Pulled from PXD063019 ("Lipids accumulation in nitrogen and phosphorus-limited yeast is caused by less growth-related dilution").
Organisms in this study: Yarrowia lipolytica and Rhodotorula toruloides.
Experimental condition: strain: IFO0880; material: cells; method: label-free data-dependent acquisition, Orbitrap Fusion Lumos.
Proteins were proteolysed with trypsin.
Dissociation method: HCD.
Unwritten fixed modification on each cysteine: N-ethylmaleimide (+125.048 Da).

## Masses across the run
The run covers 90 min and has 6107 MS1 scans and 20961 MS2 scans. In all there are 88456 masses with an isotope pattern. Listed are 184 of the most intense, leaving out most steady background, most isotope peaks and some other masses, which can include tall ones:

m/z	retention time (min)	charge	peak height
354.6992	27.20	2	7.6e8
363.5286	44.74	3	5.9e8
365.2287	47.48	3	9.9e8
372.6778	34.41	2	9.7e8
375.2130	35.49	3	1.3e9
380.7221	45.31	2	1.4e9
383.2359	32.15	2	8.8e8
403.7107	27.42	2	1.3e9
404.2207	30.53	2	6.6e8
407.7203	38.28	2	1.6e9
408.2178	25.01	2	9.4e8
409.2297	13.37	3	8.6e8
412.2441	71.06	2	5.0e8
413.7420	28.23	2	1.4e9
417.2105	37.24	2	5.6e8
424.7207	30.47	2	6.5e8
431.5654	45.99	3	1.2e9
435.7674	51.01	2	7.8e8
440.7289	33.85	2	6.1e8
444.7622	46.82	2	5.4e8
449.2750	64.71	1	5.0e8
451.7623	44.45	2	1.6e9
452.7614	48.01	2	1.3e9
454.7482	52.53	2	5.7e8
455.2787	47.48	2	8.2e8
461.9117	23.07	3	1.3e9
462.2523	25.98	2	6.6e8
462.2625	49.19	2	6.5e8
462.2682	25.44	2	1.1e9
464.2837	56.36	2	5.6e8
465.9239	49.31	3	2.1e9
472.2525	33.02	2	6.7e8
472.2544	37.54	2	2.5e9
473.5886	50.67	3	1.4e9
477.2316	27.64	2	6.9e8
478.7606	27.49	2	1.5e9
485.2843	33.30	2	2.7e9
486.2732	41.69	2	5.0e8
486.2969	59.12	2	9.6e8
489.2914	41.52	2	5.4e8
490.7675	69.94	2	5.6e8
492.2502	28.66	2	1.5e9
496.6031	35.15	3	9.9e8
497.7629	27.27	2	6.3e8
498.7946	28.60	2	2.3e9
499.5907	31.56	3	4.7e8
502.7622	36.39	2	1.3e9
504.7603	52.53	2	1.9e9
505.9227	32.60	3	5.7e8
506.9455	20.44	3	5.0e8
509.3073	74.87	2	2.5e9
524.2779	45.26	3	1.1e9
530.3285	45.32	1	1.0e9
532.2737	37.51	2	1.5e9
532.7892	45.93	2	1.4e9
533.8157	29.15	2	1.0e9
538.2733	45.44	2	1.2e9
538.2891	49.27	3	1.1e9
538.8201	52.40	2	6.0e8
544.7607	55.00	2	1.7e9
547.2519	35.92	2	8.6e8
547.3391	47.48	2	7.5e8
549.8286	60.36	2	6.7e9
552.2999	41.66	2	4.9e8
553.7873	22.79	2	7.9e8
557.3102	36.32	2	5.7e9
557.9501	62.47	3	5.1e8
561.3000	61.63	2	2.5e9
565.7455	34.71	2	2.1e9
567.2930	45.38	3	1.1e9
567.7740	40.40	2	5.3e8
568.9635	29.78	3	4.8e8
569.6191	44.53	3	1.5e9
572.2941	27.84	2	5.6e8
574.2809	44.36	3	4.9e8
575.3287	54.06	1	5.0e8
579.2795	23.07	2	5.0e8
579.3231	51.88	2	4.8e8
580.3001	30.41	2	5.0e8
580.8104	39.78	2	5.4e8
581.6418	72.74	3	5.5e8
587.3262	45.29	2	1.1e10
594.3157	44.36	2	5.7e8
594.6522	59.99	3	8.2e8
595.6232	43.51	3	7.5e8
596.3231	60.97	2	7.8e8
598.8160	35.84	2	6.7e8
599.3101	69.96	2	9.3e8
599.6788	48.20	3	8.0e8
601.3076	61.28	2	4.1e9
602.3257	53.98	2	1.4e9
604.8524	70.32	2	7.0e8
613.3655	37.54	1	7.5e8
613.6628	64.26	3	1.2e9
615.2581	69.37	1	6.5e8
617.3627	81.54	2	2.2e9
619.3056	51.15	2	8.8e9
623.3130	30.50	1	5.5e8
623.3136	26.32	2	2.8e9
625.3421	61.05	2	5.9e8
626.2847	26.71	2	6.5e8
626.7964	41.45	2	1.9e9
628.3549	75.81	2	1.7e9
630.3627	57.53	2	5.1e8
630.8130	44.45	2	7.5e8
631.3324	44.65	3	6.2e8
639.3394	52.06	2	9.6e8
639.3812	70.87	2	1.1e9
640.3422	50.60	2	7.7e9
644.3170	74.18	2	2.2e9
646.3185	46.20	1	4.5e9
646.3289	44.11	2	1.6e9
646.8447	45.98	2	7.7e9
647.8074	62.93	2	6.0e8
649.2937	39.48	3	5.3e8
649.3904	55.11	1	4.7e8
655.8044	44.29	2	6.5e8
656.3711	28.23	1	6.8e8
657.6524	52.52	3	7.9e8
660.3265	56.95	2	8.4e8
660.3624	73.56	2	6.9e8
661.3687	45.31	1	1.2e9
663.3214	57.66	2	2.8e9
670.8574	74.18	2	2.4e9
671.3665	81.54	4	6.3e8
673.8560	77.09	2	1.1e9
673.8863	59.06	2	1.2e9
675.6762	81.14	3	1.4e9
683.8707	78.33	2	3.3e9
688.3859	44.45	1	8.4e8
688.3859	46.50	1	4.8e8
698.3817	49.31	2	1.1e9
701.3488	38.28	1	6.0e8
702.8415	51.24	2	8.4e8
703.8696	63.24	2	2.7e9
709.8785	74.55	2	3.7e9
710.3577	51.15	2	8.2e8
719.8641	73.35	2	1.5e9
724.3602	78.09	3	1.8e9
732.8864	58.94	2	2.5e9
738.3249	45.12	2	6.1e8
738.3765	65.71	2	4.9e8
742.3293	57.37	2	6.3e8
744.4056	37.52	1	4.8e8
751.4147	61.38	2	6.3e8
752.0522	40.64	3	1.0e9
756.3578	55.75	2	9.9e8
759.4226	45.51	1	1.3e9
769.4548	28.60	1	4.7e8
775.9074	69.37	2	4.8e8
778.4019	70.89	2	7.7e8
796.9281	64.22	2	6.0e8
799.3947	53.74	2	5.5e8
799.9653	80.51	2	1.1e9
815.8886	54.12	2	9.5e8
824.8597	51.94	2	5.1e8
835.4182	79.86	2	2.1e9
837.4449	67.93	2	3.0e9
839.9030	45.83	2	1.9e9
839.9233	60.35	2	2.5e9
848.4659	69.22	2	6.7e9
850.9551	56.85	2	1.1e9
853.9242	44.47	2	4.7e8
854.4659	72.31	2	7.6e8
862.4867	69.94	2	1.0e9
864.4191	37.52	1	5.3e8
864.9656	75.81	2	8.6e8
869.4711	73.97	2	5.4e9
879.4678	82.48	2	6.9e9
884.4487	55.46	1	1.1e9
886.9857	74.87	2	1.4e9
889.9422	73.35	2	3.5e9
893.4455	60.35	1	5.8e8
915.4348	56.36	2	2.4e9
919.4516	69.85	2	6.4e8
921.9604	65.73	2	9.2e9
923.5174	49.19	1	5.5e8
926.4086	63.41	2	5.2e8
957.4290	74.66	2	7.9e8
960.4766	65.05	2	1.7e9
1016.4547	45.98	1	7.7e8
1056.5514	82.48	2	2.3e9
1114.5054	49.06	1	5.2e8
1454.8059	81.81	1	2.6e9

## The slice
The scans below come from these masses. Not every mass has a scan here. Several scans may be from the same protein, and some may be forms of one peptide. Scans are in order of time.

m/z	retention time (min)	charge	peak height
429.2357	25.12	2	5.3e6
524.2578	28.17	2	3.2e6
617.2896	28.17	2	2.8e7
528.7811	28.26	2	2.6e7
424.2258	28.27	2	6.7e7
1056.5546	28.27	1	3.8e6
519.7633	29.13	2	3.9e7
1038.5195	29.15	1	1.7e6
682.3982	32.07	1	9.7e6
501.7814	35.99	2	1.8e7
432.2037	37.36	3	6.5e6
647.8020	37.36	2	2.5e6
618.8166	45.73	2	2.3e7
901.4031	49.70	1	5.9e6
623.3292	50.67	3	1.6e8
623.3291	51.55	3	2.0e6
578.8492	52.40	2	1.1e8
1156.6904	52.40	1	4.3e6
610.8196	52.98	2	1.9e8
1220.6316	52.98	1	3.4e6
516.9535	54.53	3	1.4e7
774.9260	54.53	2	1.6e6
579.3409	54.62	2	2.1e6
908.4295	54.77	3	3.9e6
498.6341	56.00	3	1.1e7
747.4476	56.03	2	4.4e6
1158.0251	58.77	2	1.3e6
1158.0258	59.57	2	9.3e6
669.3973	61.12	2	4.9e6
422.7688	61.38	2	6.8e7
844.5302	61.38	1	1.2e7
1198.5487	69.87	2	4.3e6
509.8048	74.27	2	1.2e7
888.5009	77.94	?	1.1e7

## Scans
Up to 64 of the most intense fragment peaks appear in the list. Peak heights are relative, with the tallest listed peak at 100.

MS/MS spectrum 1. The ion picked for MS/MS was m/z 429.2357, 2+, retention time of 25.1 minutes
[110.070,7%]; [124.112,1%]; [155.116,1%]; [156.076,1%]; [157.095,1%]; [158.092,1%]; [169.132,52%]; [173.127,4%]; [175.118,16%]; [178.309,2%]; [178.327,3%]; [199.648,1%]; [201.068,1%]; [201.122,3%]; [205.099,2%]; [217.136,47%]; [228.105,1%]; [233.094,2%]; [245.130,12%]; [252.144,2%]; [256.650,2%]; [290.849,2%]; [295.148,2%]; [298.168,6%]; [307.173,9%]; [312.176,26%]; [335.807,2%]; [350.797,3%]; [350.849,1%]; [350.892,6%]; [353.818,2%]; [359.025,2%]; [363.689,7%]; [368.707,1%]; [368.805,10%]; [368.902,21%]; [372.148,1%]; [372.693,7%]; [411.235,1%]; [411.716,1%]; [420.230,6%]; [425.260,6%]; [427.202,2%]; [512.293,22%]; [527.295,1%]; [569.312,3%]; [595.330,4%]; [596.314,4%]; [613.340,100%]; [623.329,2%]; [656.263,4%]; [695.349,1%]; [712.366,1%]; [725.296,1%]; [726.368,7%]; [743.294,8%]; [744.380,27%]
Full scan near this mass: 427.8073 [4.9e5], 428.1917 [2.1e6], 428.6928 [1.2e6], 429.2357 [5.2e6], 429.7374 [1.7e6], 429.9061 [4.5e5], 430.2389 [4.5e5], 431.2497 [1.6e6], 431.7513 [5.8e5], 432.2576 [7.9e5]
Proposed sequence: LMTSLHR
Estimated confidence: 99%
What each peak is:
- y5, 613.340
- a2, 217.136
- y6, 744.380
- y2, 312.176
- y4, 512.293
- y1, 175.118
- b2, 245.130
- y5++, 307.173
- y6++, 372.693
- y6-H2O, 726.368
- imm. H, 110.070
- y6-H2O++, 363.689
- precursor-H2O++, 420.230
- y3, 425.260
- y5-H2O++, 298.168
- SL-CO internal, 173.127
- y5-NH3, 596.314
- y5-H2O, 595.330
- SL internal, 201.122
- y2-NH3, 295.148
- MT internal, 233.094
- y4++, 256.650
- MT-CO internal, 205.099
- y1-NH3, 158.092

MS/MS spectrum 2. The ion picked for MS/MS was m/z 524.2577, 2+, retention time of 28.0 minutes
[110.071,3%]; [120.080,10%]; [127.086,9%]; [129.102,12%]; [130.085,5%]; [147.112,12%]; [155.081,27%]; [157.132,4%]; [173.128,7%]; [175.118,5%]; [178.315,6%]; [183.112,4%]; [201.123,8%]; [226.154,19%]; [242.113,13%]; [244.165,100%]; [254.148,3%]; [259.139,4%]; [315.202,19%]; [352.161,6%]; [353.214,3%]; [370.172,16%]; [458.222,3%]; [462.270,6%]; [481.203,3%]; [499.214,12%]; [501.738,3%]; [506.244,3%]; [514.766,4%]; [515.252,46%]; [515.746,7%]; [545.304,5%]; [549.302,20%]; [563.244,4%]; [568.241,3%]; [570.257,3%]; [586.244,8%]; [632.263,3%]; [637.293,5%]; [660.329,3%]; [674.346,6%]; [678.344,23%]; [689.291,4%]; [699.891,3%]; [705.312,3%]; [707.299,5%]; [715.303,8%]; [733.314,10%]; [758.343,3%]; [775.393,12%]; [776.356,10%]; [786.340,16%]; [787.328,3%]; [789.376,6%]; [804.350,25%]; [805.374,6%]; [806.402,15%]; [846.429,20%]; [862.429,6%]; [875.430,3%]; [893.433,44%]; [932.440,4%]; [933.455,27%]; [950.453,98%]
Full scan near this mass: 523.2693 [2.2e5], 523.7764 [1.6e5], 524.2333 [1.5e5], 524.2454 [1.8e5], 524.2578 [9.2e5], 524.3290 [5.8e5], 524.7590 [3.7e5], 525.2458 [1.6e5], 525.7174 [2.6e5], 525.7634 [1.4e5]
Proposed sequence: PGSQESFAPK
Estimated confidence: 99%
What each peak is:
- y2, 244.165
- y9, 950.453
- precursor-H2O++, 515.252
- y8, 893.433
- b2, 155.081
- b8, 804.350
- y6, 678.344
- y5, 549.302
- y2-H2O, 226.154
- y3, 315.202
- b4, 370.172
- b8-H2O, 786.340
- y7, 806.402
- b3, 242.113
- b5, 499.214
- y1-H2O, 129.102
- y1, 147.112
- a8, 776.356
- imm. F, 120.080
- b7, 733.314
- a2, 127.086
- b6, 586.244
- b7-H2O, 715.303
- precursor-NH3++, 515.746
- y7-NH3, 789.376
- y4, 462.270
- b4-H2O, 352.161
- y1-NH3, 130.085
- y9-H2O, 932.440
- b5-H2O, 481.203
- b8-NH3, 787.328
- y6-H2O, 660.329
- y8-H2O, 875.430

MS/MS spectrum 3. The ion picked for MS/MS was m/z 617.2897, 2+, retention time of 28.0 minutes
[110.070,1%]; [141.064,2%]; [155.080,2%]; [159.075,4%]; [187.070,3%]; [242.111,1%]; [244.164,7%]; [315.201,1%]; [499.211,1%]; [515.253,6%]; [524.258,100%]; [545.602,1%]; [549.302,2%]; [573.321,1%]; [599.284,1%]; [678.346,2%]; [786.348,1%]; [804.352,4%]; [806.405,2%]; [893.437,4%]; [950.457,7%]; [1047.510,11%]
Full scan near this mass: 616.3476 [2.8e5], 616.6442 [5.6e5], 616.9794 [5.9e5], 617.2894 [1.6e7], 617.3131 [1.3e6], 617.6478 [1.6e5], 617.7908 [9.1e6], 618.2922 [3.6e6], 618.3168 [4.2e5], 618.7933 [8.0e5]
Against scan 2, the neutral mass is about 186.06 Da heavier. The two peak together, so the shorter may have broken off the longer in the ion source. Recurring here: that scan's y2, y3, y5, y6, y7, y8 and y9.
Proposed sequence: GEPGSQESFAPK
Estimated confidence: 99%
What each peak is:
- y10++, 524.258
- y10, 1047.510
- y2, 244.164
- y9, 950.457
- y10-H2O++, 515.253
- y8, 893.437
- a2, 159.075
- b2, 187.070
- y5, 549.302
- y7, 806.405
- y6, 678.346
- PG internal, 155.080
- PGS internal, 242.111
- PGSQE internal, 499.211
- y3, 315.201

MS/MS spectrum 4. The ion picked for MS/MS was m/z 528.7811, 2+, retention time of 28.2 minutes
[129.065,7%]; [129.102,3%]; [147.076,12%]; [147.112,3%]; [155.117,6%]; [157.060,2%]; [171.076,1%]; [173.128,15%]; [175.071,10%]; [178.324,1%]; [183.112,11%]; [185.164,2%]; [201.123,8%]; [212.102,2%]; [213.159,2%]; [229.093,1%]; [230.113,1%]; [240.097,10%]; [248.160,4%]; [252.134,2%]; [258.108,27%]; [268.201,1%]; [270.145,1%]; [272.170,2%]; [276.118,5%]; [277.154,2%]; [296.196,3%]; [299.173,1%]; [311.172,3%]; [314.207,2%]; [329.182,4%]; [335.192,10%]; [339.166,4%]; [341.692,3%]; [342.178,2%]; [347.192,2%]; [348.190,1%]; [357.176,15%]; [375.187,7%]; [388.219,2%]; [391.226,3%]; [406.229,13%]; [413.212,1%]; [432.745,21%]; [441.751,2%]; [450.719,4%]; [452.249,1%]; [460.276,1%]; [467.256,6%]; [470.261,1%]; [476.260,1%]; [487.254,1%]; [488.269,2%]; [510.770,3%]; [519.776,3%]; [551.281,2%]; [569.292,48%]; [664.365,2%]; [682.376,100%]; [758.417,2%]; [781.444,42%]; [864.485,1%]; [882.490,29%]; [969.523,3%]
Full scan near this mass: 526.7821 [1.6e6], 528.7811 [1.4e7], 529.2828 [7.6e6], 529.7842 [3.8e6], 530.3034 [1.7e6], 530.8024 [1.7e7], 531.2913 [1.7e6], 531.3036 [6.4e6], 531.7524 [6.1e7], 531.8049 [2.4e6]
Proposed sequence: SSTVIYASTK
Estimated confidence: 99%
What each peak is:
- y6, 682.376
- y5, 569.292
- y7, 781.444
- y8, 882.490
- b3-H2O, 258.108
- y8-H2O++, 432.745
- TV-CO internal, 173.128
- b4-H2O, 357.176
- y4, 406.229
- a2, 147.076
- TV-H2O internal, 183.112
- y3, 335.192
- b2, 175.071
- TV internal, 201.123
- b4, 375.187
- b3, 276.118
- y2, 248.160
- precursor-H2O++, 519.776
- y7++, 391.226
- y9, 969.523
- y1, 147.112
- y1-H2O, 129.102
- y6++, 341.692
- TVI-H2O internal, 296.196
- a4, 347.192
- y6-H2O, 664.365
- VI-CO internal, 185.164
- IY internal, 277.154
- y8++, 441.751
- b2-H2O, 157.060
- y5-H2O, 551.281
- VI internal, 213.159
- TVI internal, 314.207
- y4-H2O, 388.219
- b5, 488.269
- y9-H2O++, 476.260
- a5, 460.276
- y8-H2O, 864.485
- b5-H2O, 470.261
- IYA internal, 348.190

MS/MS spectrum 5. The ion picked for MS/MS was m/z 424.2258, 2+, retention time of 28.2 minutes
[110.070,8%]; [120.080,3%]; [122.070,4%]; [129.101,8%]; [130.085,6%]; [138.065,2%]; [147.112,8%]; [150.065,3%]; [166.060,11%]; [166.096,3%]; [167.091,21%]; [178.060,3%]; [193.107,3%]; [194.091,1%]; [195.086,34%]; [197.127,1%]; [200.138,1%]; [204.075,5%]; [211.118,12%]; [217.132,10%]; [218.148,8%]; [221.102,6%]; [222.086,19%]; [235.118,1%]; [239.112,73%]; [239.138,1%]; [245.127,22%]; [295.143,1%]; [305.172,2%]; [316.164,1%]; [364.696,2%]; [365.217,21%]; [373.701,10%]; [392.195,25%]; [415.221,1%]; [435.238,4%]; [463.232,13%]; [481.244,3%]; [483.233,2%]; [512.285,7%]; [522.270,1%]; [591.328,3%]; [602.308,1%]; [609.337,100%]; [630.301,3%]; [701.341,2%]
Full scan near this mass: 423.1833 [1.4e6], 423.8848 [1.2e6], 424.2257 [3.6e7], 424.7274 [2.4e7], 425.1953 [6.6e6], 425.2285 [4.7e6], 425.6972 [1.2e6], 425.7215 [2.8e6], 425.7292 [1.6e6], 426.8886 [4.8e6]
Proposed sequence: THPFFAK
Estimated confidence: 99%
What each peak is:
- y5, 609.337
- b2, 239.112
- PFF internal, 392.195
- PF internal, 245.127
- y3, 365.217
- PFFA internal, 463.232
- a2, 211.118
- PF-CO internal, 217.132
- y6++, 373.701
- y1, 147.112
- y1-H2O, 129.101
- imm. H, 110.070
- y2, 218.148
- y4, 512.285
- b2-H2O, 221.102
- y1-NH3, 130.085
- imm. F, 120.080
- b5, 630.301
- b4, 483.233
- b6, 701.341
- y5++, 305.172
- y2-H2O, 200.138
- FF internal, 295.143
- HP internal, 235.118
- precursor-H2O++, 415.221
- a5, 602.308

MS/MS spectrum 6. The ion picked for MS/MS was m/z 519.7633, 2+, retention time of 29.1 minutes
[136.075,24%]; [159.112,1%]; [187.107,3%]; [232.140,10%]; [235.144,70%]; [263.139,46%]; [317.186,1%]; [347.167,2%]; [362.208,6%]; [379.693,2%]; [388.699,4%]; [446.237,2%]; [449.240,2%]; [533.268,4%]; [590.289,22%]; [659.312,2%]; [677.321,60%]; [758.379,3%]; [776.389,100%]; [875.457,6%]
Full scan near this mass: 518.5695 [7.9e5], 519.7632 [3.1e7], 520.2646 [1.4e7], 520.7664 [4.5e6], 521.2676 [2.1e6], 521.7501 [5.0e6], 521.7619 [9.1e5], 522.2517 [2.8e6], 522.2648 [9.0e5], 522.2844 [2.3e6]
Proposed sequence: YVVSGSVDGR
Estimated confidence: 99%
What each peak is:
- y8, 776.389
- a2, 235.144
- y7, 677.321
- b2, 263.139
- imm. Y, 136.075
- y6, 590.289
- y2, 232.140
- y9, 875.457
- b3, 362.208
- y5, 533.268
- y8++, 388.699
- VS internal, 187.107
- y8-H2O, 758.379
- y3, 347.167
- y7-H2O, 659.312
- y8-H2O++, 379.693
- y4, 446.237
- b4, 449.240
- VS-CO internal, 159.112

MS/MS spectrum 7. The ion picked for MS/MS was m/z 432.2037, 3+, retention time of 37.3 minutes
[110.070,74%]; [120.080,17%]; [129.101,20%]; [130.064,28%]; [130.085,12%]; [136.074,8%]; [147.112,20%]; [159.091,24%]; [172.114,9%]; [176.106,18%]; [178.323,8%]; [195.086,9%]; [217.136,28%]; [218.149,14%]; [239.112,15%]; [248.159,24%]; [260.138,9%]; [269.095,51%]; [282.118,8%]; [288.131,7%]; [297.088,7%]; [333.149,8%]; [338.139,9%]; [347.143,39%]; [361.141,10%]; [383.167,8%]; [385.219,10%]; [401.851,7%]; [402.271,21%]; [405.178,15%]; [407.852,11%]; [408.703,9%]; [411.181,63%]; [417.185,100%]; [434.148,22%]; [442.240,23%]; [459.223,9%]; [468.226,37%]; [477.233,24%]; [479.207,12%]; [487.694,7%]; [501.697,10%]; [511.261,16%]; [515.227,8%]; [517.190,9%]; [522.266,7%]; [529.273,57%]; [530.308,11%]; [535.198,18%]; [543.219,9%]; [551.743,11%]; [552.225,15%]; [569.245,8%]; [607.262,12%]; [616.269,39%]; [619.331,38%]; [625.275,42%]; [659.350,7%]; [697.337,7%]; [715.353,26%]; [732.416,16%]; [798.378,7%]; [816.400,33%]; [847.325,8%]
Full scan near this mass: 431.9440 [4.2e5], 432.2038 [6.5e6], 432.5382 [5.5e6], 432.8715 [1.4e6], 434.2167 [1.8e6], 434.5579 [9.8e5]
Proposed sequence: CIHTWSGHTK
Estimated confidence: 99%
What each peak is:
- imm. H, 110.070
- y5, 529.273
- y8-H2O++, 468.226
- y7, 816.400
- y6, 715.353
- y2, 248.159
- imm. W, 159.091
- y8++, 477.233
- y4, 442.240
- y1-H2O, 129.101
- y1, 147.112
- y5-H2O, 511.261
- y1-NH3, 130.085
- b3, 479.207
- y3, 385.219
- y7++, 408.703
- SGHT internal, 383.167
- SGH internal, 282.118
- y6-H2O, 697.337

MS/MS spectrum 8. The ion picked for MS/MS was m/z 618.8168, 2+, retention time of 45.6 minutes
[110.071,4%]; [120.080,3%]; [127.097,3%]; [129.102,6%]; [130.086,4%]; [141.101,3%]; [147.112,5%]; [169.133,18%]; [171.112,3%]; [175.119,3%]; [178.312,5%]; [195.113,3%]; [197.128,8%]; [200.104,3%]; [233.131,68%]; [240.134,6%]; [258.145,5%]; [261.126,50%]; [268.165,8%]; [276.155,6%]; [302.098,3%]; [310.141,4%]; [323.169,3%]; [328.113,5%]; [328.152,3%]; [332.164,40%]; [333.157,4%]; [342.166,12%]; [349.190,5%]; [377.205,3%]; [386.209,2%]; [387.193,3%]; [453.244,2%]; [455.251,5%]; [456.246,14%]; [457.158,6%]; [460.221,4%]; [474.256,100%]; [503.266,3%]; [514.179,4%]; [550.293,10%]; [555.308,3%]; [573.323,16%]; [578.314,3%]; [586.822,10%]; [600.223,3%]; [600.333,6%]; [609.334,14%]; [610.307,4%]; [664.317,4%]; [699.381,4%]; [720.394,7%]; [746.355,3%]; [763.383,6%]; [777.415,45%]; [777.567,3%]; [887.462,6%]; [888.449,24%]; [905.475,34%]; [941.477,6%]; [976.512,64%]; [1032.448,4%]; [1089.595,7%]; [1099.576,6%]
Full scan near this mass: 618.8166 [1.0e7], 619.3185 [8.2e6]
Proposed sequence: M(ox)LAQGFVPTEK
Estimated confidence: 99%
What each peak is:
- y4, 474.256
- a2, 233.131
- y9, 976.512
- b2, 261.126
- y7, 777.415
- b3, 332.164
- y8, 905.475
- y8-NH3, 888.449
- y5, 573.323
- y4-H2O, 456.246
- precursor-CH4SO++, 586.822
- b2-CH4SO, 197.128
- b3-CH4SO, 268.165
- y10, 1089.595
- y6, 720.394
- y2, 276.155
- y1-H2O, 129.102
- b7, 763.383
- y8-H2O, 887.462
- y2-H2O, 258.145
- y1, 147.112
- b7-CH4SO, 699.381
- b6, 664.317
- QGF internal, 333.157
- precursor-NH3++, 610.307
- PTE-H2O internal, 310.141
- b4, 460.221
- y1-NH3, 130.086
- b7-NH3, 746.355
- PTE internal, 328.152
- y3, 377.205
- imm. F, 120.080
- y5-H2O, 555.308
- AQ internal, 200.104
- y8++, 453.244

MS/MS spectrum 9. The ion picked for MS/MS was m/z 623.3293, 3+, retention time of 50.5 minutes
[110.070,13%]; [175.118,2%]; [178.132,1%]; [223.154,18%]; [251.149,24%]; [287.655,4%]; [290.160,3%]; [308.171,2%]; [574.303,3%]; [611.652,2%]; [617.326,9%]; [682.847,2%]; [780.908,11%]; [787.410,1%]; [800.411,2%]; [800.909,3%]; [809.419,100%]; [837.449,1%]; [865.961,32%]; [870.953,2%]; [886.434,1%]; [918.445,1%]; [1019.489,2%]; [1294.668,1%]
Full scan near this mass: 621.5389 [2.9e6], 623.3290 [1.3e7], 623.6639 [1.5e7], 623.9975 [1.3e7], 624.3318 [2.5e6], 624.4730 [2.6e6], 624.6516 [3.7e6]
Proposed sequence: HLGPVNTITFVDENRR
Estimated confidence: 90%
What each peak is:
- y14++, 809.419
- y15++, 865.961
- b2, 251.149
- a2, 223.154
- imm. H, 110.070
- y13++, 780.908
- precursor-H2O+++, 617.326
- y4++, 287.655
- y14-NH3++, 800.909
- y4, 574.303
- b3-H2O, 290.160
- y14-H2O++, 800.411
- y8-NH3, 1019.489
- y1, 175.118
- y11++, 682.847
- b3, 308.171
- b12, 1294.668
- y7-NH3, 918.445

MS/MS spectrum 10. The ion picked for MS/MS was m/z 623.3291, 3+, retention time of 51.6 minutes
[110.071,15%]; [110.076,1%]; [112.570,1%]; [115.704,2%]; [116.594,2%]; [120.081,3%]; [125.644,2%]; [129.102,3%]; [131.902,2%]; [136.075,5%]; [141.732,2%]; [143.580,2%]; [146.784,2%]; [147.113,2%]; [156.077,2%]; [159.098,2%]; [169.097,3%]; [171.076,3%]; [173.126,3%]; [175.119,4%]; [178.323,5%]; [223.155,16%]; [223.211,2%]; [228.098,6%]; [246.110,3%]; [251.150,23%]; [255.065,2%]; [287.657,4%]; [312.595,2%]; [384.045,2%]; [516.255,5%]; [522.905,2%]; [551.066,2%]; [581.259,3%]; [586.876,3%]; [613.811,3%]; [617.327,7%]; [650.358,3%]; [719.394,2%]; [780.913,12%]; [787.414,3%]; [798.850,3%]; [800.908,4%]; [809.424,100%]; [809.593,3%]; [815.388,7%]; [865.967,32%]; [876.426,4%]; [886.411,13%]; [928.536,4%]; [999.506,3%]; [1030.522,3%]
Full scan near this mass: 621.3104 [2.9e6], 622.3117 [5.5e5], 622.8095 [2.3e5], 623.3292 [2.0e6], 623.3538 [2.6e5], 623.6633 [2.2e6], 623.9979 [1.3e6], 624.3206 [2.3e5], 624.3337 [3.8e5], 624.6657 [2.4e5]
The same precursor as scan 9. The peaks in common include scan 9's b2, y1, y4++, y13++, y14++ and y15++.
Proposed sequence: HLGPVNTITFVDENRR
Estimated confidence: 90%
What each peak is:
- y14++, 809.424
- y15++, 865.967
- b2, 251.150
- a2, 223.155
- imm. H, 110.071
- y13++, 780.913
- precursor-H2O+++, 617.327
- y4++, 287.657
- y1, 175.119
- y14-NH3++, 800.908
- imm. F, 120.081
- b7, 719.394

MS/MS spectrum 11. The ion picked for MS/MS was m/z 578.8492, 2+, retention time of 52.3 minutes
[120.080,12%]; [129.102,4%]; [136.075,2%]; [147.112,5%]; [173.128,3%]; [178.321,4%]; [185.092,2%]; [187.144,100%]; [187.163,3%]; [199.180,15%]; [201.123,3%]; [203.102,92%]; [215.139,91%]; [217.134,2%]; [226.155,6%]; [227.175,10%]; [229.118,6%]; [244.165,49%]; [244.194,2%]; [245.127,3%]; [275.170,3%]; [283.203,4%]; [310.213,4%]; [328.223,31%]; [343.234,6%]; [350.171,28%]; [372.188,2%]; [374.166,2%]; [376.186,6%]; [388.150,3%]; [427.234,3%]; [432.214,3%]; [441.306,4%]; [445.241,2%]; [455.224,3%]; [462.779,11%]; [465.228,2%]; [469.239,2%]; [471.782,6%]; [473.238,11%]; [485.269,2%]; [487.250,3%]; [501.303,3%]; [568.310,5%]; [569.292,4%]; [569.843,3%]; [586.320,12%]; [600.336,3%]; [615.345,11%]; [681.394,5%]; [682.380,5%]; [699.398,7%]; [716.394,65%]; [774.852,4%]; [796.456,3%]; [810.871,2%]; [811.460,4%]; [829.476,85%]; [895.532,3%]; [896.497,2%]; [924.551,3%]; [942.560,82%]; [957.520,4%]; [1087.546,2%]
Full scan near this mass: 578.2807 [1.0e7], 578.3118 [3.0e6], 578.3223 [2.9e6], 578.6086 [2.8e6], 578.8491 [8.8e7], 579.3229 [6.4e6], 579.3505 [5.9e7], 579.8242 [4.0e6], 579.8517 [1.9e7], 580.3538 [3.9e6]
Proposed sequence: TLILTNSAVPK
Estimated confidence: 99%
What each peak is:
- a2, 187.144
- b2, 215.139
- y8, 829.476
- y9, 942.560
- y7, 716.394
- y2, 244.165
- b3, 328.223
- LI-CO internal, 199.180
- y9-H2O++, 462.779
- y6, 615.345
- LI internal, 227.175
- y3, 343.234
- y9++, 471.782
- y2-H2O, 226.155
- y1, 147.112
- y8-H2O, 811.460
- b3-H2O, 310.213
- b4, 441.306
- y1-H2O, 129.102
- y9-H2O, 924.551
- y5, 501.303
- b9-H2O, 895.532
- precursor-H2O++, 569.843
- b8-H2O, 796.456
- TNSA internal, 374.166
- NSAV internal, 372.188

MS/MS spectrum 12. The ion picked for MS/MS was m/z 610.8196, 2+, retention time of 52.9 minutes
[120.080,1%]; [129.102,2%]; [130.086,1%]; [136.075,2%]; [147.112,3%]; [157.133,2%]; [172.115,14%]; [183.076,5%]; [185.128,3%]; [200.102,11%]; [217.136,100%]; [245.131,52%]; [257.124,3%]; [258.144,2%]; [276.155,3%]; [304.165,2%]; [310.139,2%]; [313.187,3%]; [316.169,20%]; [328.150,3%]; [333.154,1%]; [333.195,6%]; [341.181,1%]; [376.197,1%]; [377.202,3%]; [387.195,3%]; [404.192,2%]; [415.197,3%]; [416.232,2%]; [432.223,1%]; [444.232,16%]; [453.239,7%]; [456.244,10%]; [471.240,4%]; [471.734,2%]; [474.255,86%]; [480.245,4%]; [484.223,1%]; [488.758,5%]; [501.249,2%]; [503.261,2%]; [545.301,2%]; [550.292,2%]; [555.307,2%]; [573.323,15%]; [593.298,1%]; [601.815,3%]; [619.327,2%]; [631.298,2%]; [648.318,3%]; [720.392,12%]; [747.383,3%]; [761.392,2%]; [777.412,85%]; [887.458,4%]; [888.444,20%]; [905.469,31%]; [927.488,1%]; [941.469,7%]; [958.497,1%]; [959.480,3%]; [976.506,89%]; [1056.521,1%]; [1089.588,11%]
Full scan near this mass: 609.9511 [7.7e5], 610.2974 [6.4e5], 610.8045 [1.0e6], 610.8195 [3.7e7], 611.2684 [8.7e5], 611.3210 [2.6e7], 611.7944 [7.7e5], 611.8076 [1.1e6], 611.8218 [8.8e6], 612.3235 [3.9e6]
Relative to scan 8, this peptide measures about 15.99 Da lighter. Recurring here: scan 8's y4, y5, y6, y7, y8, y8++, y9 and y10. Moved by the same mass: that scan's b2 to 245.131, b3 to 316.169, b6 to 648.318, b7 to 747.383.
Proposed sequence: MLAQGFVPTEK
Estimated confidence: 99%
What each peak is:
- a2, 217.136
- y9, 976.506
- y4, 474.255
- y7, 777.412
- b2, 245.131
- y8, 905.469
- y8-NH3, 888.444
- b3, 316.169
- y5, 573.323
- y6, 720.392
- AQ internal, 200.102
- y10, 1089.588
- y4-H2O, 456.244
- y8++, 453.239
- y9++, 488.758
- y9-NH3++, 480.245
- y8-H2O, 887.458
- LAQ internal, 313.187
- PTE internal, 328.150
- y2, 276.155
- y3, 377.202
- y9-NH3, 959.480
- y1, 147.112
- b7, 747.383
- precursor-H2O++, 601.815
- LA internal, 185.128
- b6, 648.318
- AQG internal, 257.124
- y10++, 545.301
- y2-H2O, 258.144
- GFV internal, 304.165
- b5, 501.249
- PTE-H2O internal, 310.139
- LA-CO internal, 157.133
- y5-H2O, 555.307
- AQGF internal, 404.192
- y1-H2O, 129.102
- QGF internal, 333.154
- y9-H2O, 958.497
- b5-NH3, 484.223
- imm. F, 120.080
- b10-H2O, 1056.521
- y1-NH3, 130.086
- QGFV internal, 432.223

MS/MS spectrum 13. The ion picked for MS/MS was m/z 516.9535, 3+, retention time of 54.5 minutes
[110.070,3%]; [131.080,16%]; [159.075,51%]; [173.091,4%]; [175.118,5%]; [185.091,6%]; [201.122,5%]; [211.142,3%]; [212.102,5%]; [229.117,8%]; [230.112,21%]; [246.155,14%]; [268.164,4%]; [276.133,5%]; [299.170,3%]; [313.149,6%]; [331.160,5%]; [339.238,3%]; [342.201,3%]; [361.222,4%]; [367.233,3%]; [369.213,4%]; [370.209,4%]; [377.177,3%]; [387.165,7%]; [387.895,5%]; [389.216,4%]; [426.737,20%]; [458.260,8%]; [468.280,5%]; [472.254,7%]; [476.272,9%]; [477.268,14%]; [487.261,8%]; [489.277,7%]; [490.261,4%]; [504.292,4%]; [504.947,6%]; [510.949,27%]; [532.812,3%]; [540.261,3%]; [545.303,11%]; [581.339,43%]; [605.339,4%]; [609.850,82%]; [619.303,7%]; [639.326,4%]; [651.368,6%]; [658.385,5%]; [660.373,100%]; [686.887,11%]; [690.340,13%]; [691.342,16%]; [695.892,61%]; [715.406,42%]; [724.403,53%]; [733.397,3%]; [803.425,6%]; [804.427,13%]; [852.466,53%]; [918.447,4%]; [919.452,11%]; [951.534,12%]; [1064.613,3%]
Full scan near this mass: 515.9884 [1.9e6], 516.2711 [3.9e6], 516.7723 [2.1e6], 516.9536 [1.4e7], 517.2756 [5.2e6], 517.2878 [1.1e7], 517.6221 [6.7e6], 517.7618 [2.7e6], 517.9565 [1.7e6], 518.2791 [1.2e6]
Proposed sequence: TGATGPLVHGLGLEAR
Estimated confidence: 99%
What each peak is:
- y13++, 660.373
- y12++, 609.850
- y14++, 695.892
- y8, 852.466
- y15++, 724.403
- b2, 159.075
- y11++, 581.339
- y7, 715.406
- precursor-H2O+++, 510.949
- b3, 230.112
- y8++, 426.737
- a2, 131.080
- y2, 246.155
- y9, 951.534
- y5, 545.303
- y14-H2O++, 686.887
- y9++, 476.272
- y13-H2O++, 651.368
- b4-H2O, 313.149
- y1, 175.118
- y6, 658.385
- b4, 331.160
- b3-H2O, 212.102
- PLVHG internal, 504.292
- GPL internal, 268.164
- AT internal, 173.091
- TGPL internal, 369.213
- imm. H, 110.070
- y10++, 532.812
- y10, 1064.613
- GPLV internal, 367.233
- PL internal, 211.142
Likely also present: IDIAELSDR, charge 2, m/z 516.27; its peaks: b2 229.117, b3 342.201, y3 377.177, y4 490.261, y5 619.303, y6 690.340, y7 803.425, y8 918.447

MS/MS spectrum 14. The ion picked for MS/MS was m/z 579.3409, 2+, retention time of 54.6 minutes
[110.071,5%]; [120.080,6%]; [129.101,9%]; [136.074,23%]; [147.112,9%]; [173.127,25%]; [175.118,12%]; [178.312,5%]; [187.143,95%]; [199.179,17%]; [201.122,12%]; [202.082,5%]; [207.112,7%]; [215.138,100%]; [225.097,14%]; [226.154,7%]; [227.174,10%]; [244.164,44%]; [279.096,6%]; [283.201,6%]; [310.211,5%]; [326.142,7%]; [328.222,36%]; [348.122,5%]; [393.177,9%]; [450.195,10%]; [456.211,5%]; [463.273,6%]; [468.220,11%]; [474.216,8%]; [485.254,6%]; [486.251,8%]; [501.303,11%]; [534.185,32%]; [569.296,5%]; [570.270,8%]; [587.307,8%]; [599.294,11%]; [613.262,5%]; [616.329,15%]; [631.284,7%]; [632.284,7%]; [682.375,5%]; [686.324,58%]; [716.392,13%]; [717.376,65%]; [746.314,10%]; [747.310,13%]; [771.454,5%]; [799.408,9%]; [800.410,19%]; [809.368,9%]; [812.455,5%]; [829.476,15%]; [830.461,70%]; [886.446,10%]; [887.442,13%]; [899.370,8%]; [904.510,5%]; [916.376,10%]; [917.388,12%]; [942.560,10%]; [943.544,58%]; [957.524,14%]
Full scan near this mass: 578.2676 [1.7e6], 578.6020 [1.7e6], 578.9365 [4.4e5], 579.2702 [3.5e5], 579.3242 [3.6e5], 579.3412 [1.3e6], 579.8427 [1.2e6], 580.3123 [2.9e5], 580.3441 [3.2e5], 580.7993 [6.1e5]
Against scan 11, this peptide measures about 0.98 Da heavier. Shared peaks include that scan's b2, b3, y1, y2 and y5. Moved by the same mass: that scan's y6 to 616.329, y7 to 717.376, y8 to 830.461, y9 to 943.544.
Proposed sequence: TLILTN(deam)SAVPK
Estimated confidence: 98%
What each peak is:
- b2, 215.138
- a2, 187.143
- y8, 830.461
- y7, 717.376
- y9, 943.544
- y2, 244.164
- b3, 328.222
- LI-CO internal, 199.179
- y6, 616.329
- y5, 501.303
- y6-NH3, 599.294
- LI internal, 227.174
- y1-H2O, 129.101
- y1, 147.112
- y2-H2O, 226.154
- y9-H2O++, 463.273
- y8-H2O, 812.455
- b3-H2O, 310.211

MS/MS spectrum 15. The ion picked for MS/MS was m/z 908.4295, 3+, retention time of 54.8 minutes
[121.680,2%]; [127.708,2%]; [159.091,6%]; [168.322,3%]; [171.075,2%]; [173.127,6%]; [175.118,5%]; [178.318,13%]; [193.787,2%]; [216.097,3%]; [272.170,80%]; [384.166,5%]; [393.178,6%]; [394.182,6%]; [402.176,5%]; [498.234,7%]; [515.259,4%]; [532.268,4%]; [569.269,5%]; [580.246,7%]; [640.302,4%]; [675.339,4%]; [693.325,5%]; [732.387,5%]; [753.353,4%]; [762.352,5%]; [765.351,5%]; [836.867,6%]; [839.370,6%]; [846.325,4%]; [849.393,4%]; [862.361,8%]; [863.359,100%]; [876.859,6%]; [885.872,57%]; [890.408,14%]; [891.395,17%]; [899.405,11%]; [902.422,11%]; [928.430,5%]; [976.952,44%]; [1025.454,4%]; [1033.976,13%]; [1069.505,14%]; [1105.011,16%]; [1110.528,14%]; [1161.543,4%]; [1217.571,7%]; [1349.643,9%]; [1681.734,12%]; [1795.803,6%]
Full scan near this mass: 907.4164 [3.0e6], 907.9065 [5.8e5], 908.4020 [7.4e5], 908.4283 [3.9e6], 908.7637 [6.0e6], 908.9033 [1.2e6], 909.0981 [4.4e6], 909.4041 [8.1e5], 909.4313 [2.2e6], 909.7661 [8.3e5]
Proposed sequence: QSWLAANPSASSSSPAAPHSFPASDPR
Estimated confidence: 99%
What each peak is:
- y2, 272.170
- y20++, 976.952
- y23++, 1105.011
- y22++, 1069.505
- y10, 1110.528
- y21++, 1033.976
- precursor-H2O+++, 902.422
- y13, 1349.643
- b4-NH3, 498.234
- imm. W, 159.091
- b3, 402.176
- y1, 175.118
- b3-H2O, 384.166
- y19++, 928.430
- b5-NH3, 569.269
- y15++, 762.352
- y13++, 675.339
- y21-NH3++, 1025.454
- b4, 515.259
- y24++, 1161.543
- b6-NH3, 640.302
- y17++, 849.393
- b2, 216.097

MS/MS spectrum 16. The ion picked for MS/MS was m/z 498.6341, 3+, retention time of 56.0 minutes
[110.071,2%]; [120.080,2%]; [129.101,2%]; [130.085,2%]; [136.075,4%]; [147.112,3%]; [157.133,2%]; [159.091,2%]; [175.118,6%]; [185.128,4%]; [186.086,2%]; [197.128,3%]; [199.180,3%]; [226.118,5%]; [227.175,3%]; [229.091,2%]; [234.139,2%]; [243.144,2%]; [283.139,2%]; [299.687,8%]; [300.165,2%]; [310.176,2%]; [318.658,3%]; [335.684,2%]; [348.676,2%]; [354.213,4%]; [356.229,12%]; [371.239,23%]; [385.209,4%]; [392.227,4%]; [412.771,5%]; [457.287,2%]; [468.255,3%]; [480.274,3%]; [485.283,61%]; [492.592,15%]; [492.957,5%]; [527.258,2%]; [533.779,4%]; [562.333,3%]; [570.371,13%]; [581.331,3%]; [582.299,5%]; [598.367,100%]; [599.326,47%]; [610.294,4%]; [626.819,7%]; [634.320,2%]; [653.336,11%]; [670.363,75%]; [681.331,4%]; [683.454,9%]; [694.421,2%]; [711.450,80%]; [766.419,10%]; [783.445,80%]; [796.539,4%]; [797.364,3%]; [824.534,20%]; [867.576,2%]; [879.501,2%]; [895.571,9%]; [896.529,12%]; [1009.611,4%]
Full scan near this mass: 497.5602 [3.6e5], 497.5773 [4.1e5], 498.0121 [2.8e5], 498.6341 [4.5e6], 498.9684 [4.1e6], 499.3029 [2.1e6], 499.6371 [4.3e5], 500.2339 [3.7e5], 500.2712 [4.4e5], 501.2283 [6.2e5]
Proposed sequence: RLSQLLLANNPVR
Estimated confidence: 99%
What each peak is:
- b5, 598.367
- b6, 711.450
- y7, 783.445
- y6, 670.363
- b4, 485.283
- y5, 599.326
- y3, 371.239
- b7, 824.534
- a5, 570.371
- b6++, 356.229
- y8, 896.529
- y6-NH3, 653.336
- y7-NH3, 766.419
- b8, 895.571
- a6, 683.454
- b5++, 299.687
- y1, 175.118
- b7++, 412.771
- precursor-NH3+++, 492.957
- y5-NH3, 582.299
- b9, 1009.611
- y7++, 392.227
- y3-NH3, 354.213
- a7, 796.539
- LA internal, 185.128
- b10++, 562.333
- PV internal, 197.128
- LL-CO internal, 199.180
- b4-NH3, 468.255
- LL internal, 227.175
- LA-CO internal, 157.133
- y8-NH3, 879.501
- b4++, 243.144
- y5++, 300.165
- y6++, 335.684
- b4-H2O++, 234.139
- AN internal, 186.086
- a4, 457.287
- NN internal, 229.091
- a8, 867.576
- b6-NH3, 694.421

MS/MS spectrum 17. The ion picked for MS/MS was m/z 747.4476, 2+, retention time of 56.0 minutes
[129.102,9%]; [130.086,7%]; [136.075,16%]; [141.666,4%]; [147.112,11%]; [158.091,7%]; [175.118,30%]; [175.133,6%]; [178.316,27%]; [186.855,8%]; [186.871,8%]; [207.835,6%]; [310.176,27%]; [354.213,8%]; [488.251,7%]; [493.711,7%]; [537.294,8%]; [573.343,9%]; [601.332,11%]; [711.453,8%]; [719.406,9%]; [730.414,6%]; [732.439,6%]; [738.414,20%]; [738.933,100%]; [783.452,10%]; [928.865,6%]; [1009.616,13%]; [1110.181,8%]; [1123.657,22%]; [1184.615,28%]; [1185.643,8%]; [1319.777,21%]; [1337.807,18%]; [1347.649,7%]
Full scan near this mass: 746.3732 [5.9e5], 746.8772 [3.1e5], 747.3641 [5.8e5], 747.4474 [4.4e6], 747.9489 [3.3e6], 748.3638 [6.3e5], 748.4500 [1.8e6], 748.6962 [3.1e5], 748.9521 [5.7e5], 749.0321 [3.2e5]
Same neutral mass as scan 16, at another charge and at about the same time. Shared peaks include scan 16's b6, b9, y1 and y7.
Proposed sequence: RLSQLLLANNPVR
Estimated confidence: 90%
What each peak is:
- precursor-NH3++, 738.933
- y1, 175.118
- b10, 1123.657
- b12, 1319.777
- y12, 1337.807
- b9, 1009.616
- y7, 783.452
- y3-NH3, 354.213
- b6, 711.453
- y1-NH3, 158.091

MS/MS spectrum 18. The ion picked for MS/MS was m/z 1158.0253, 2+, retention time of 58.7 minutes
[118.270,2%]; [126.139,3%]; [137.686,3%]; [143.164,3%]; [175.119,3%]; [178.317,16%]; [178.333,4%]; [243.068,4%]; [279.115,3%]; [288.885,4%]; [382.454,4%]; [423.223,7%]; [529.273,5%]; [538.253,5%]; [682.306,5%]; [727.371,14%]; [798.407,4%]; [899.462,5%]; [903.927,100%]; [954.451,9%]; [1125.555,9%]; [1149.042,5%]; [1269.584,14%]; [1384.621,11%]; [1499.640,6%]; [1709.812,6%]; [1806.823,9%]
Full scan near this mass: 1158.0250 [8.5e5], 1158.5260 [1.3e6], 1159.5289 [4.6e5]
Proposed sequence: MFETPPLDDGSPETAPTPQER
Estimated confidence: 99%
What each peak is:
- y17++, 903.927
- y6, 727.371
- y12, 1269.584
- y13, 1384.621
- y10, 1125.555
- y18++, 954.451
- y17, 1806.823
- PPLD internal, 423.223
- y14, 1499.640
- y16, 1709.812
- y8, 899.462
- precursor-H2O++, 1149.042
- PPLDD internal, 538.253
- y4, 529.273
- y7, 798.407
- b2, 279.115
- y1, 175.119

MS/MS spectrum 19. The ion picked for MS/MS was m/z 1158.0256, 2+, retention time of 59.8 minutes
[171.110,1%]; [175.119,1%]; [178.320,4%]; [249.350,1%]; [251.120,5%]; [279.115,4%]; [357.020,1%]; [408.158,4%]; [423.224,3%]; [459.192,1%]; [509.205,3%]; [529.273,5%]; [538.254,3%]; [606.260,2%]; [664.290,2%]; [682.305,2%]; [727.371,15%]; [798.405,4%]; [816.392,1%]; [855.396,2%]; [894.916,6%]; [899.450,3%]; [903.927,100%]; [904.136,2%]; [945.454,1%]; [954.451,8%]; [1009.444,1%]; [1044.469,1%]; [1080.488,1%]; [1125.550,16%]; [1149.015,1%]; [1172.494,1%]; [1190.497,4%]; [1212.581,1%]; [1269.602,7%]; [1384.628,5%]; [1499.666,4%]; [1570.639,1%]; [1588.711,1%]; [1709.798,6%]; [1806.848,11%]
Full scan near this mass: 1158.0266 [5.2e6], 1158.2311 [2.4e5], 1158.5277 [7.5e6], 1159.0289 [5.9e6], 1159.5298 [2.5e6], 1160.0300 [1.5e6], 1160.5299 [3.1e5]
Same precursor as scan 18. The peaks in common include scan 18's y10, y12, y13, y14, y16, y17, y17++ and y18++.
Proposed sequence: MFETPPLDDGSPETAPTPQER
Estimated confidence: 99%
What each peak is:
- y17++, 903.927
- y10, 1125.550
- y6, 727.371
- y17, 1806.848
- y18++, 954.451
- y12, 1269.602
- y17-H2O++, 894.916
- y16, 1709.798
- y13, 1384.628
- y4, 529.273
- a2, 251.120
- y14, 1499.666
- y7, 798.405
- b3, 408.158
- b2, 279.115
- b11, 1190.497
- b4, 509.205
- PPLD internal, 423.224
- y8, 899.450
- y16++, 855.396
- b5, 606.260
- y18-H2O++, 945.454
- b7, 816.392
- b11-H2O, 1172.494
- y11, 1212.581
- precursor-H2O++, 1149.015
- y1, 175.119

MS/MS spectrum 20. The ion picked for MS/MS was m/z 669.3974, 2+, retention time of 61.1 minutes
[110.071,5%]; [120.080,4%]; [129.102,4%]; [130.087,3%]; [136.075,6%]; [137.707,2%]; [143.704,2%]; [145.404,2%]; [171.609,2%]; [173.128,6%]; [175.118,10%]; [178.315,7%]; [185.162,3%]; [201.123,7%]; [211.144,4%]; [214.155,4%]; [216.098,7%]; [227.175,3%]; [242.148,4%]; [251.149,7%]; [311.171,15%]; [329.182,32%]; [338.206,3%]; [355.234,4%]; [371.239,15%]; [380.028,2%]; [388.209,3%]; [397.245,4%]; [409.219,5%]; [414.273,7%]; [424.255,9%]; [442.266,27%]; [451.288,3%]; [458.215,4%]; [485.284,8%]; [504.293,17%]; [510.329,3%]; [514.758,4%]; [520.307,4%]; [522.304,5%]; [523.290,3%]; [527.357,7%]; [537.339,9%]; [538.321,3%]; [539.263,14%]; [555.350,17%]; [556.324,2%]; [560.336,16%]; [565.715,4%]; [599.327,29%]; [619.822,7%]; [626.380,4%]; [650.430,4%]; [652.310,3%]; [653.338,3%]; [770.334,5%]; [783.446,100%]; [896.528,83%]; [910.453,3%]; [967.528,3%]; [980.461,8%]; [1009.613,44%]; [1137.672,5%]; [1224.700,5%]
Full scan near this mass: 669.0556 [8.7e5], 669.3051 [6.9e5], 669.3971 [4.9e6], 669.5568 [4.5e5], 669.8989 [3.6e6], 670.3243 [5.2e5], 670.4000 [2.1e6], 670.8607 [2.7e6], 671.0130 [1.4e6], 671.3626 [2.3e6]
Against scan 16, this peptide measures about 156.10 Da lighter. The peaks in common include scan 16's y1, y3, y5, y7 and y8. Shifted by that mass: that scan's b4 to 329.182 (b3 here), b5 to 442.266 (b4 here), b6 to 555.350 (b5 here).
Proposed sequence: LSQLLLANNPVR
Estimated confidence: 99%
What each peak is:
- y7, 783.446
- y8, 896.528
- y9, 1009.613
- b3, 329.182
- y5, 599.327
- b4, 442.266
- b5, 555.350
- b3-H2O, 311.171
- y3, 371.239
- y1, 175.118
- b4-H2O, 424.255
- b5-H2O, 537.339
- y4, 485.284
- b2, 201.123
- a4, 414.273
- SQ internal, 216.098
- a5, 527.357
- a2, 173.128
- y10, 1137.672
- y11, 1224.700
- QLL internal, 355.234
- QL internal, 242.148
- QL-CO internal, 214.155
- LL internal, 227.175
- y6-NH3, 653.338
- b5-NH3, 538.321

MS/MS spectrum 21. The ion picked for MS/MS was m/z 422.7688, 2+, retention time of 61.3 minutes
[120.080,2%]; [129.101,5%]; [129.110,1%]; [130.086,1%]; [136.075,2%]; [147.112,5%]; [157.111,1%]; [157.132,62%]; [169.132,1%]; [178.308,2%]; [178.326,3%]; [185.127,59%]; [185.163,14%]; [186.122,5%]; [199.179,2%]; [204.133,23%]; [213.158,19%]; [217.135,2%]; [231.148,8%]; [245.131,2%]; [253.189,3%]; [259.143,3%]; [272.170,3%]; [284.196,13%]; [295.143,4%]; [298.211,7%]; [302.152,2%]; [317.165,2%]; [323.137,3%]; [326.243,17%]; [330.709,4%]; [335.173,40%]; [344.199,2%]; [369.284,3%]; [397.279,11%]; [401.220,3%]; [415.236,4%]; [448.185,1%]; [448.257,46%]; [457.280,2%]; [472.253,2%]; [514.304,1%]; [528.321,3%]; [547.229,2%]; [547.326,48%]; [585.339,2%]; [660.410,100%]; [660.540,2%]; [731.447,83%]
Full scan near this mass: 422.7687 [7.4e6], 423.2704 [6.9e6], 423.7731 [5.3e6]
Proposed sequence: IAIVLMGK
Estimated confidence: 99%
What each peak is:
- y6, 660.410
- y7, 731.447
- a2, 157.132
- b2, 185.127
- y5, 547.326
- y4, 448.257
- y3, 335.173
- y2, 204.133
- IV internal, 213.158
- IVL internal, 326.243
- IV-CO internal, 185.163
- AIV internal, 284.196
- b4, 397.279
- b3, 298.211
- y1, 147.112
- y2-H2O, 186.122
- y1-H2O, 129.101
- y6++, 330.709
- a4, 369.284
- VLMG internal, 401.220
- IVLM internal, 457.280
- LM-CO internal, 217.135
- VLM internal, 344.199
- y3-H2O, 317.165
- LMG internal, 302.152
- LM internal, 245.131
- y1-NH3, 130.086

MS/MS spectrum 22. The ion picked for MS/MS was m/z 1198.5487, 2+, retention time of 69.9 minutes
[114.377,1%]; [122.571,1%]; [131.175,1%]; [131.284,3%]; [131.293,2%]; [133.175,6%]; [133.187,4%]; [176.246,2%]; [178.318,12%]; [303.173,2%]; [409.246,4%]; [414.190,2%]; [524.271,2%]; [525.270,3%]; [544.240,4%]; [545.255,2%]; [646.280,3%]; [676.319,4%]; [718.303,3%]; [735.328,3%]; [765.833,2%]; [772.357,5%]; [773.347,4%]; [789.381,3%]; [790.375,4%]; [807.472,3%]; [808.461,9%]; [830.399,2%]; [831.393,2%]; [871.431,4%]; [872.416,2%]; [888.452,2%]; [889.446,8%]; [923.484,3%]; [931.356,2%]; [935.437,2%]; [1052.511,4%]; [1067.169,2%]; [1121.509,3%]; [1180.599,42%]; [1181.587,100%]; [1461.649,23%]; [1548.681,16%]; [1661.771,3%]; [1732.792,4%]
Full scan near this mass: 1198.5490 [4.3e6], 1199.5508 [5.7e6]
Proposed sequence: DNIASYAISPGWTQTDMGNAGAR
Estimated confidence: 90%
What each peak is:
- y14, 1461.649
- y15, 1548.681
- y17, 1732.792
- y7, 676.319
- y8-H2O, 773.347
- b7-NH3, 718.303
- y16, 1661.771
- y11, 1121.509
- b7, 735.328
- b6-H2O, 646.280
- b9, 935.437
- y15-H2O++, 765.833
- y16++, 831.393
- b8-H2O, 830.399
- y3, 303.173
- b4, 414.190

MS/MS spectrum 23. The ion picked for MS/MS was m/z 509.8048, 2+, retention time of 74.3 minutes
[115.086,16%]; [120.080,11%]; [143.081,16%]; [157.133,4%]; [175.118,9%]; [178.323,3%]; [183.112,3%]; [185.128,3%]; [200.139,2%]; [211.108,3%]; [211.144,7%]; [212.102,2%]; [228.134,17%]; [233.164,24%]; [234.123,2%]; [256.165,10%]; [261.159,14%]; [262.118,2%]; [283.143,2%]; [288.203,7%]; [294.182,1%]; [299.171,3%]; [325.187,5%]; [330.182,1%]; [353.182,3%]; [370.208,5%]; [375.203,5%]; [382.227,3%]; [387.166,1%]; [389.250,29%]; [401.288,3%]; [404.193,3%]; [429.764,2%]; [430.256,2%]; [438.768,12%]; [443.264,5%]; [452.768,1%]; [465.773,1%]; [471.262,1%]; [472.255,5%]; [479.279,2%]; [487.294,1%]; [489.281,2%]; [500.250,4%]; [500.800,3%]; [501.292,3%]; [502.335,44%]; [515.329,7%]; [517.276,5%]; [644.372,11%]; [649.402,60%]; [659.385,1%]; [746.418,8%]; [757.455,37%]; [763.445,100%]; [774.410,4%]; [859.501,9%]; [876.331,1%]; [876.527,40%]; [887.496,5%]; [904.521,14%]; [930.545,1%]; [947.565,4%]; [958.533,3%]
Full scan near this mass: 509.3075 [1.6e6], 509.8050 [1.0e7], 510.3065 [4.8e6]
Proposed sequence: AALNFLTLR
Estimated confidence: 99%
What each peak is:
- y6, 763.445
- y5, 649.402
- y4, 502.335
- y7, 876.527
- y3, 389.250
- LN internal, 228.134
- b2, 143.081
- a2, 115.086
- y7++, 438.768
- imm. F, 120.080
- b3, 256.165
- y1, 175.118
- y7-NH3, 859.501
- y6-NH3, 746.418
- y2, 288.203
- b4, 370.208
- b5, 517.276
- LNF internal, 375.203
- y8, 947.565
- AL-CO internal, 157.133
- b5-NH3, 500.250
- precursor-NH3++, 501.292
- precursor-H2O++, 500.800
- b4-NH3, 353.182
- ALN internal, 299.171
- y6++, 382.227
- AL internal, 185.128
- a5, 489.281
- y7-NH3++, 430.256
- NF-CO internal, 234.123
- LN-CO internal, 200.139
- y7-H2O++, 429.764
- NF internal, 262.118
- y8-NH3, 930.545
- y8-NH3++, 465.773
Likely also present: IFLENIIR, charge 2, m/z 509.31; its peaks: b2 261.159, y3 401.288, y4 515.329, y5 644.372, y6 757.455, y7 904.521

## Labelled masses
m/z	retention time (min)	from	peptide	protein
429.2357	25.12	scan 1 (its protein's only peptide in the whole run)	LMTSLHR	phosphatidate phosphatase (A0A0K3C714) (rests on one peptide)
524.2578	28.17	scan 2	PGSQESFAPK	Pre-mRNA-processing factor 17 (A0A061ADK9)
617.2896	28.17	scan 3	GEPGSQESFAPK	Pre-mRNA-processing factor 17 (A0A061ADK9)
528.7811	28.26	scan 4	SSTVIYASTK	BY PROTMAP: gi|472581817|gb|EMS19532.1| WD repeat protein 82 [Rhodosporidium toruloides NP11] gi|647402554|emb|CDR48787.1| RHTO0S20e01376g1_1 [Rhodosporidium toruloides] (A0A0K3CR24)
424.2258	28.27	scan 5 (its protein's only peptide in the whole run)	THPFFAK	non-specific serine/threonine protein kinase (A0A511KAG9) (rests on one peptide)
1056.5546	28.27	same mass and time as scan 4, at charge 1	SSTVIYASTK	BY PROTMAP: gi|472581817|gb|EMS19532.1| WD repeat protein 82 [Rhodosporidium toruloides NP11] gi|647402554|emb|CDR48787.1| RHTO0S20e01376g1_1 [Rhodosporidium toruloides] (A0A0K3CR24)
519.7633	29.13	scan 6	YVVSGSVDGR	BY PROTMAP: gi|472581817|gb|EMS19532.1| WD repeat protein 82 [Rhodosporidium toruloides NP11] gi|647402554|emb|CDR48787.1| RHTO0S20e01376g1_1 [Rhodosporidium toruloides] (A0A0K3CR24)
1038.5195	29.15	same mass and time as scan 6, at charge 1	YVVSGSVDGR	BY PROTMAP: gi|472581817|gb|EMS19532.1| WD repeat protein 82 [Rhodosporidium toruloides NP11] gi|647402554|emb|CDR48787.1| RHTO0S20e01376g1_1 [Rhodosporidium toruloides] (A0A0K3CR24)
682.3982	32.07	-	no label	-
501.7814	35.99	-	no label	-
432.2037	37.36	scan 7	CIHTWSGHTK	Pre-mRNA-processing factor 17 (A0A061ADK9)
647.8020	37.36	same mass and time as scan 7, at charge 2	CIHTWSGHTK	Pre-mRNA-processing factor 17 (A0A061ADK9)
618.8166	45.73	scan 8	M(ox)LAQGFVPTEK	U2 small nuclear ribonucleoprotein A' (A0A061AHP5)
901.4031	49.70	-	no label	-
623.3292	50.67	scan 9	HLGPVNTITFVDENRR	Pre-mRNA-processing factor 17 (A0A061ADK9)
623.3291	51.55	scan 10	HLGPVNTITFVDENRR	Pre-mRNA-processing factor 17 (A0A061ADK9)
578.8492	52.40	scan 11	TLILTNSAVPK	U2 small nuclear ribonucleoprotein A' (A0A061AHP5)
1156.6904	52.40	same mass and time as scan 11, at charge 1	TLILTNSAVPK	U2 small nuclear ribonucleoprotein A' (A0A061AHP5)
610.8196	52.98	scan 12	MLAQGFVPTEK	U2 small nuclear ribonucleoprotein A' (A0A061AHP5)
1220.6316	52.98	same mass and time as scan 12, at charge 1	MLAQGFVPTEK	U2 small nuclear ribonucleoprotein A' (A0A061AHP5)
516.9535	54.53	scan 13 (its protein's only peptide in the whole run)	TGATGPLVHGLGLEAR	Proteasome complex subunit Rpn13 ubiquitin receptor-domain containing protein (A0A0K3CQ88) (rests on one peptide)
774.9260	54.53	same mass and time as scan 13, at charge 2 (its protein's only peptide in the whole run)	TGATGPLVHGLGLEAR	Proteasome complex subunit Rpn13 ubiquitin receptor-domain containing protein (A0A0K3CQ88) (rests on one peptide)
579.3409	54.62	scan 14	TLILTN(deam)SAVPK	U2 small nuclear ribonucleoprotein A' (A0A061AHP5)
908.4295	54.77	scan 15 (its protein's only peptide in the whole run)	QSWLAANPSASSSSPAAPHSFPASDPR	Holocytochrome c-type synthase (A0A0K3CJF0) (rests on one peptide)
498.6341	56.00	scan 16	RLSQLLLANNPVR	U2 small nuclear ribonucleoprotein A' (A0A061AHP5)
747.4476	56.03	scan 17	RLSQLLLANNPVR	U2 small nuclear ribonucleoprotein A' (A0A061AHP5)
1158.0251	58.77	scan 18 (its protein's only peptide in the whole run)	MFETPPLDDGSPETAPTPQER	RHTO0S03e06678g1_1 (A0A061AKX4) (rests on one peptide)
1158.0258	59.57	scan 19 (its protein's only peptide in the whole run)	MFETPPLDDGSPETAPTPQER	RHTO0S03e06678g1_1 (A0A061AKX4) (rests on one peptide)
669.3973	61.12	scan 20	LSQLLLANNPVR	U2 small nuclear ribonucleoprotein A' (A0A061AHP5)
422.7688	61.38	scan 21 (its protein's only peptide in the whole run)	IAIVLMGK	50S ribosomal protein L13 (A0A0K3CR35) (rests on one peptide)
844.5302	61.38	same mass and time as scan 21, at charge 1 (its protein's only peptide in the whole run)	IAIVLMGK	50S ribosomal protein L13 (A0A0K3CR35) (rests on one peptide)
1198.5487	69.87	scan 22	DNIASYAISPGWTQTDMGNAGAR	Aflatoxin biosynthesis ketoreductase nor-1 (A0A2T0A2A5)
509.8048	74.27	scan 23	AALNFLTLR	Aflatoxin biosynthesis ketoreductase nor-1 (A0A2T0A2A5)
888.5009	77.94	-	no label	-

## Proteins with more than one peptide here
- Scans 2, 3, 7, 9 and 10: 4 peptides of Pre-mRNA-processing factor 17 (RHTO0S_01e03180g, A0A061ADK9). These scans cover residues 337-348, 350-359 and 485-500 of its 647 residues.
- Scans 4 and 6: 2 peptides of BY PROTMAP: gi|472581817|gb|EMS19532.1| WD repeat protein 82 [Rhodosporidium toruloides NP11] gi|647402554|emb|CDR48787.1| RHTO0S20e01376g1_1 [Rhodosporidium toruloides] (FGENESH: predicted gene_15.57, A0A0K3CR24). These scans cover residues 99-108 and 308-317 of its 402 residues.
- Scans 8, 11, 12, 14, 16, 17 and 20: 4 peptides of U2 small nuclear ribonucleoprotein A' (RHTO0S_02e10616g, A0A061AHP5). These scans cover residues 65-77, 92-102 and 245-255 of its 275 residues.
- Scans 22 and 23: 2 peptides of Aflatoxin biosynthesis ketoreductase nor-1 (AAT19DRAFT_9464, A0A2T0A2A5). These scans cover residues 185-193 and 201-223 of its 267 residues.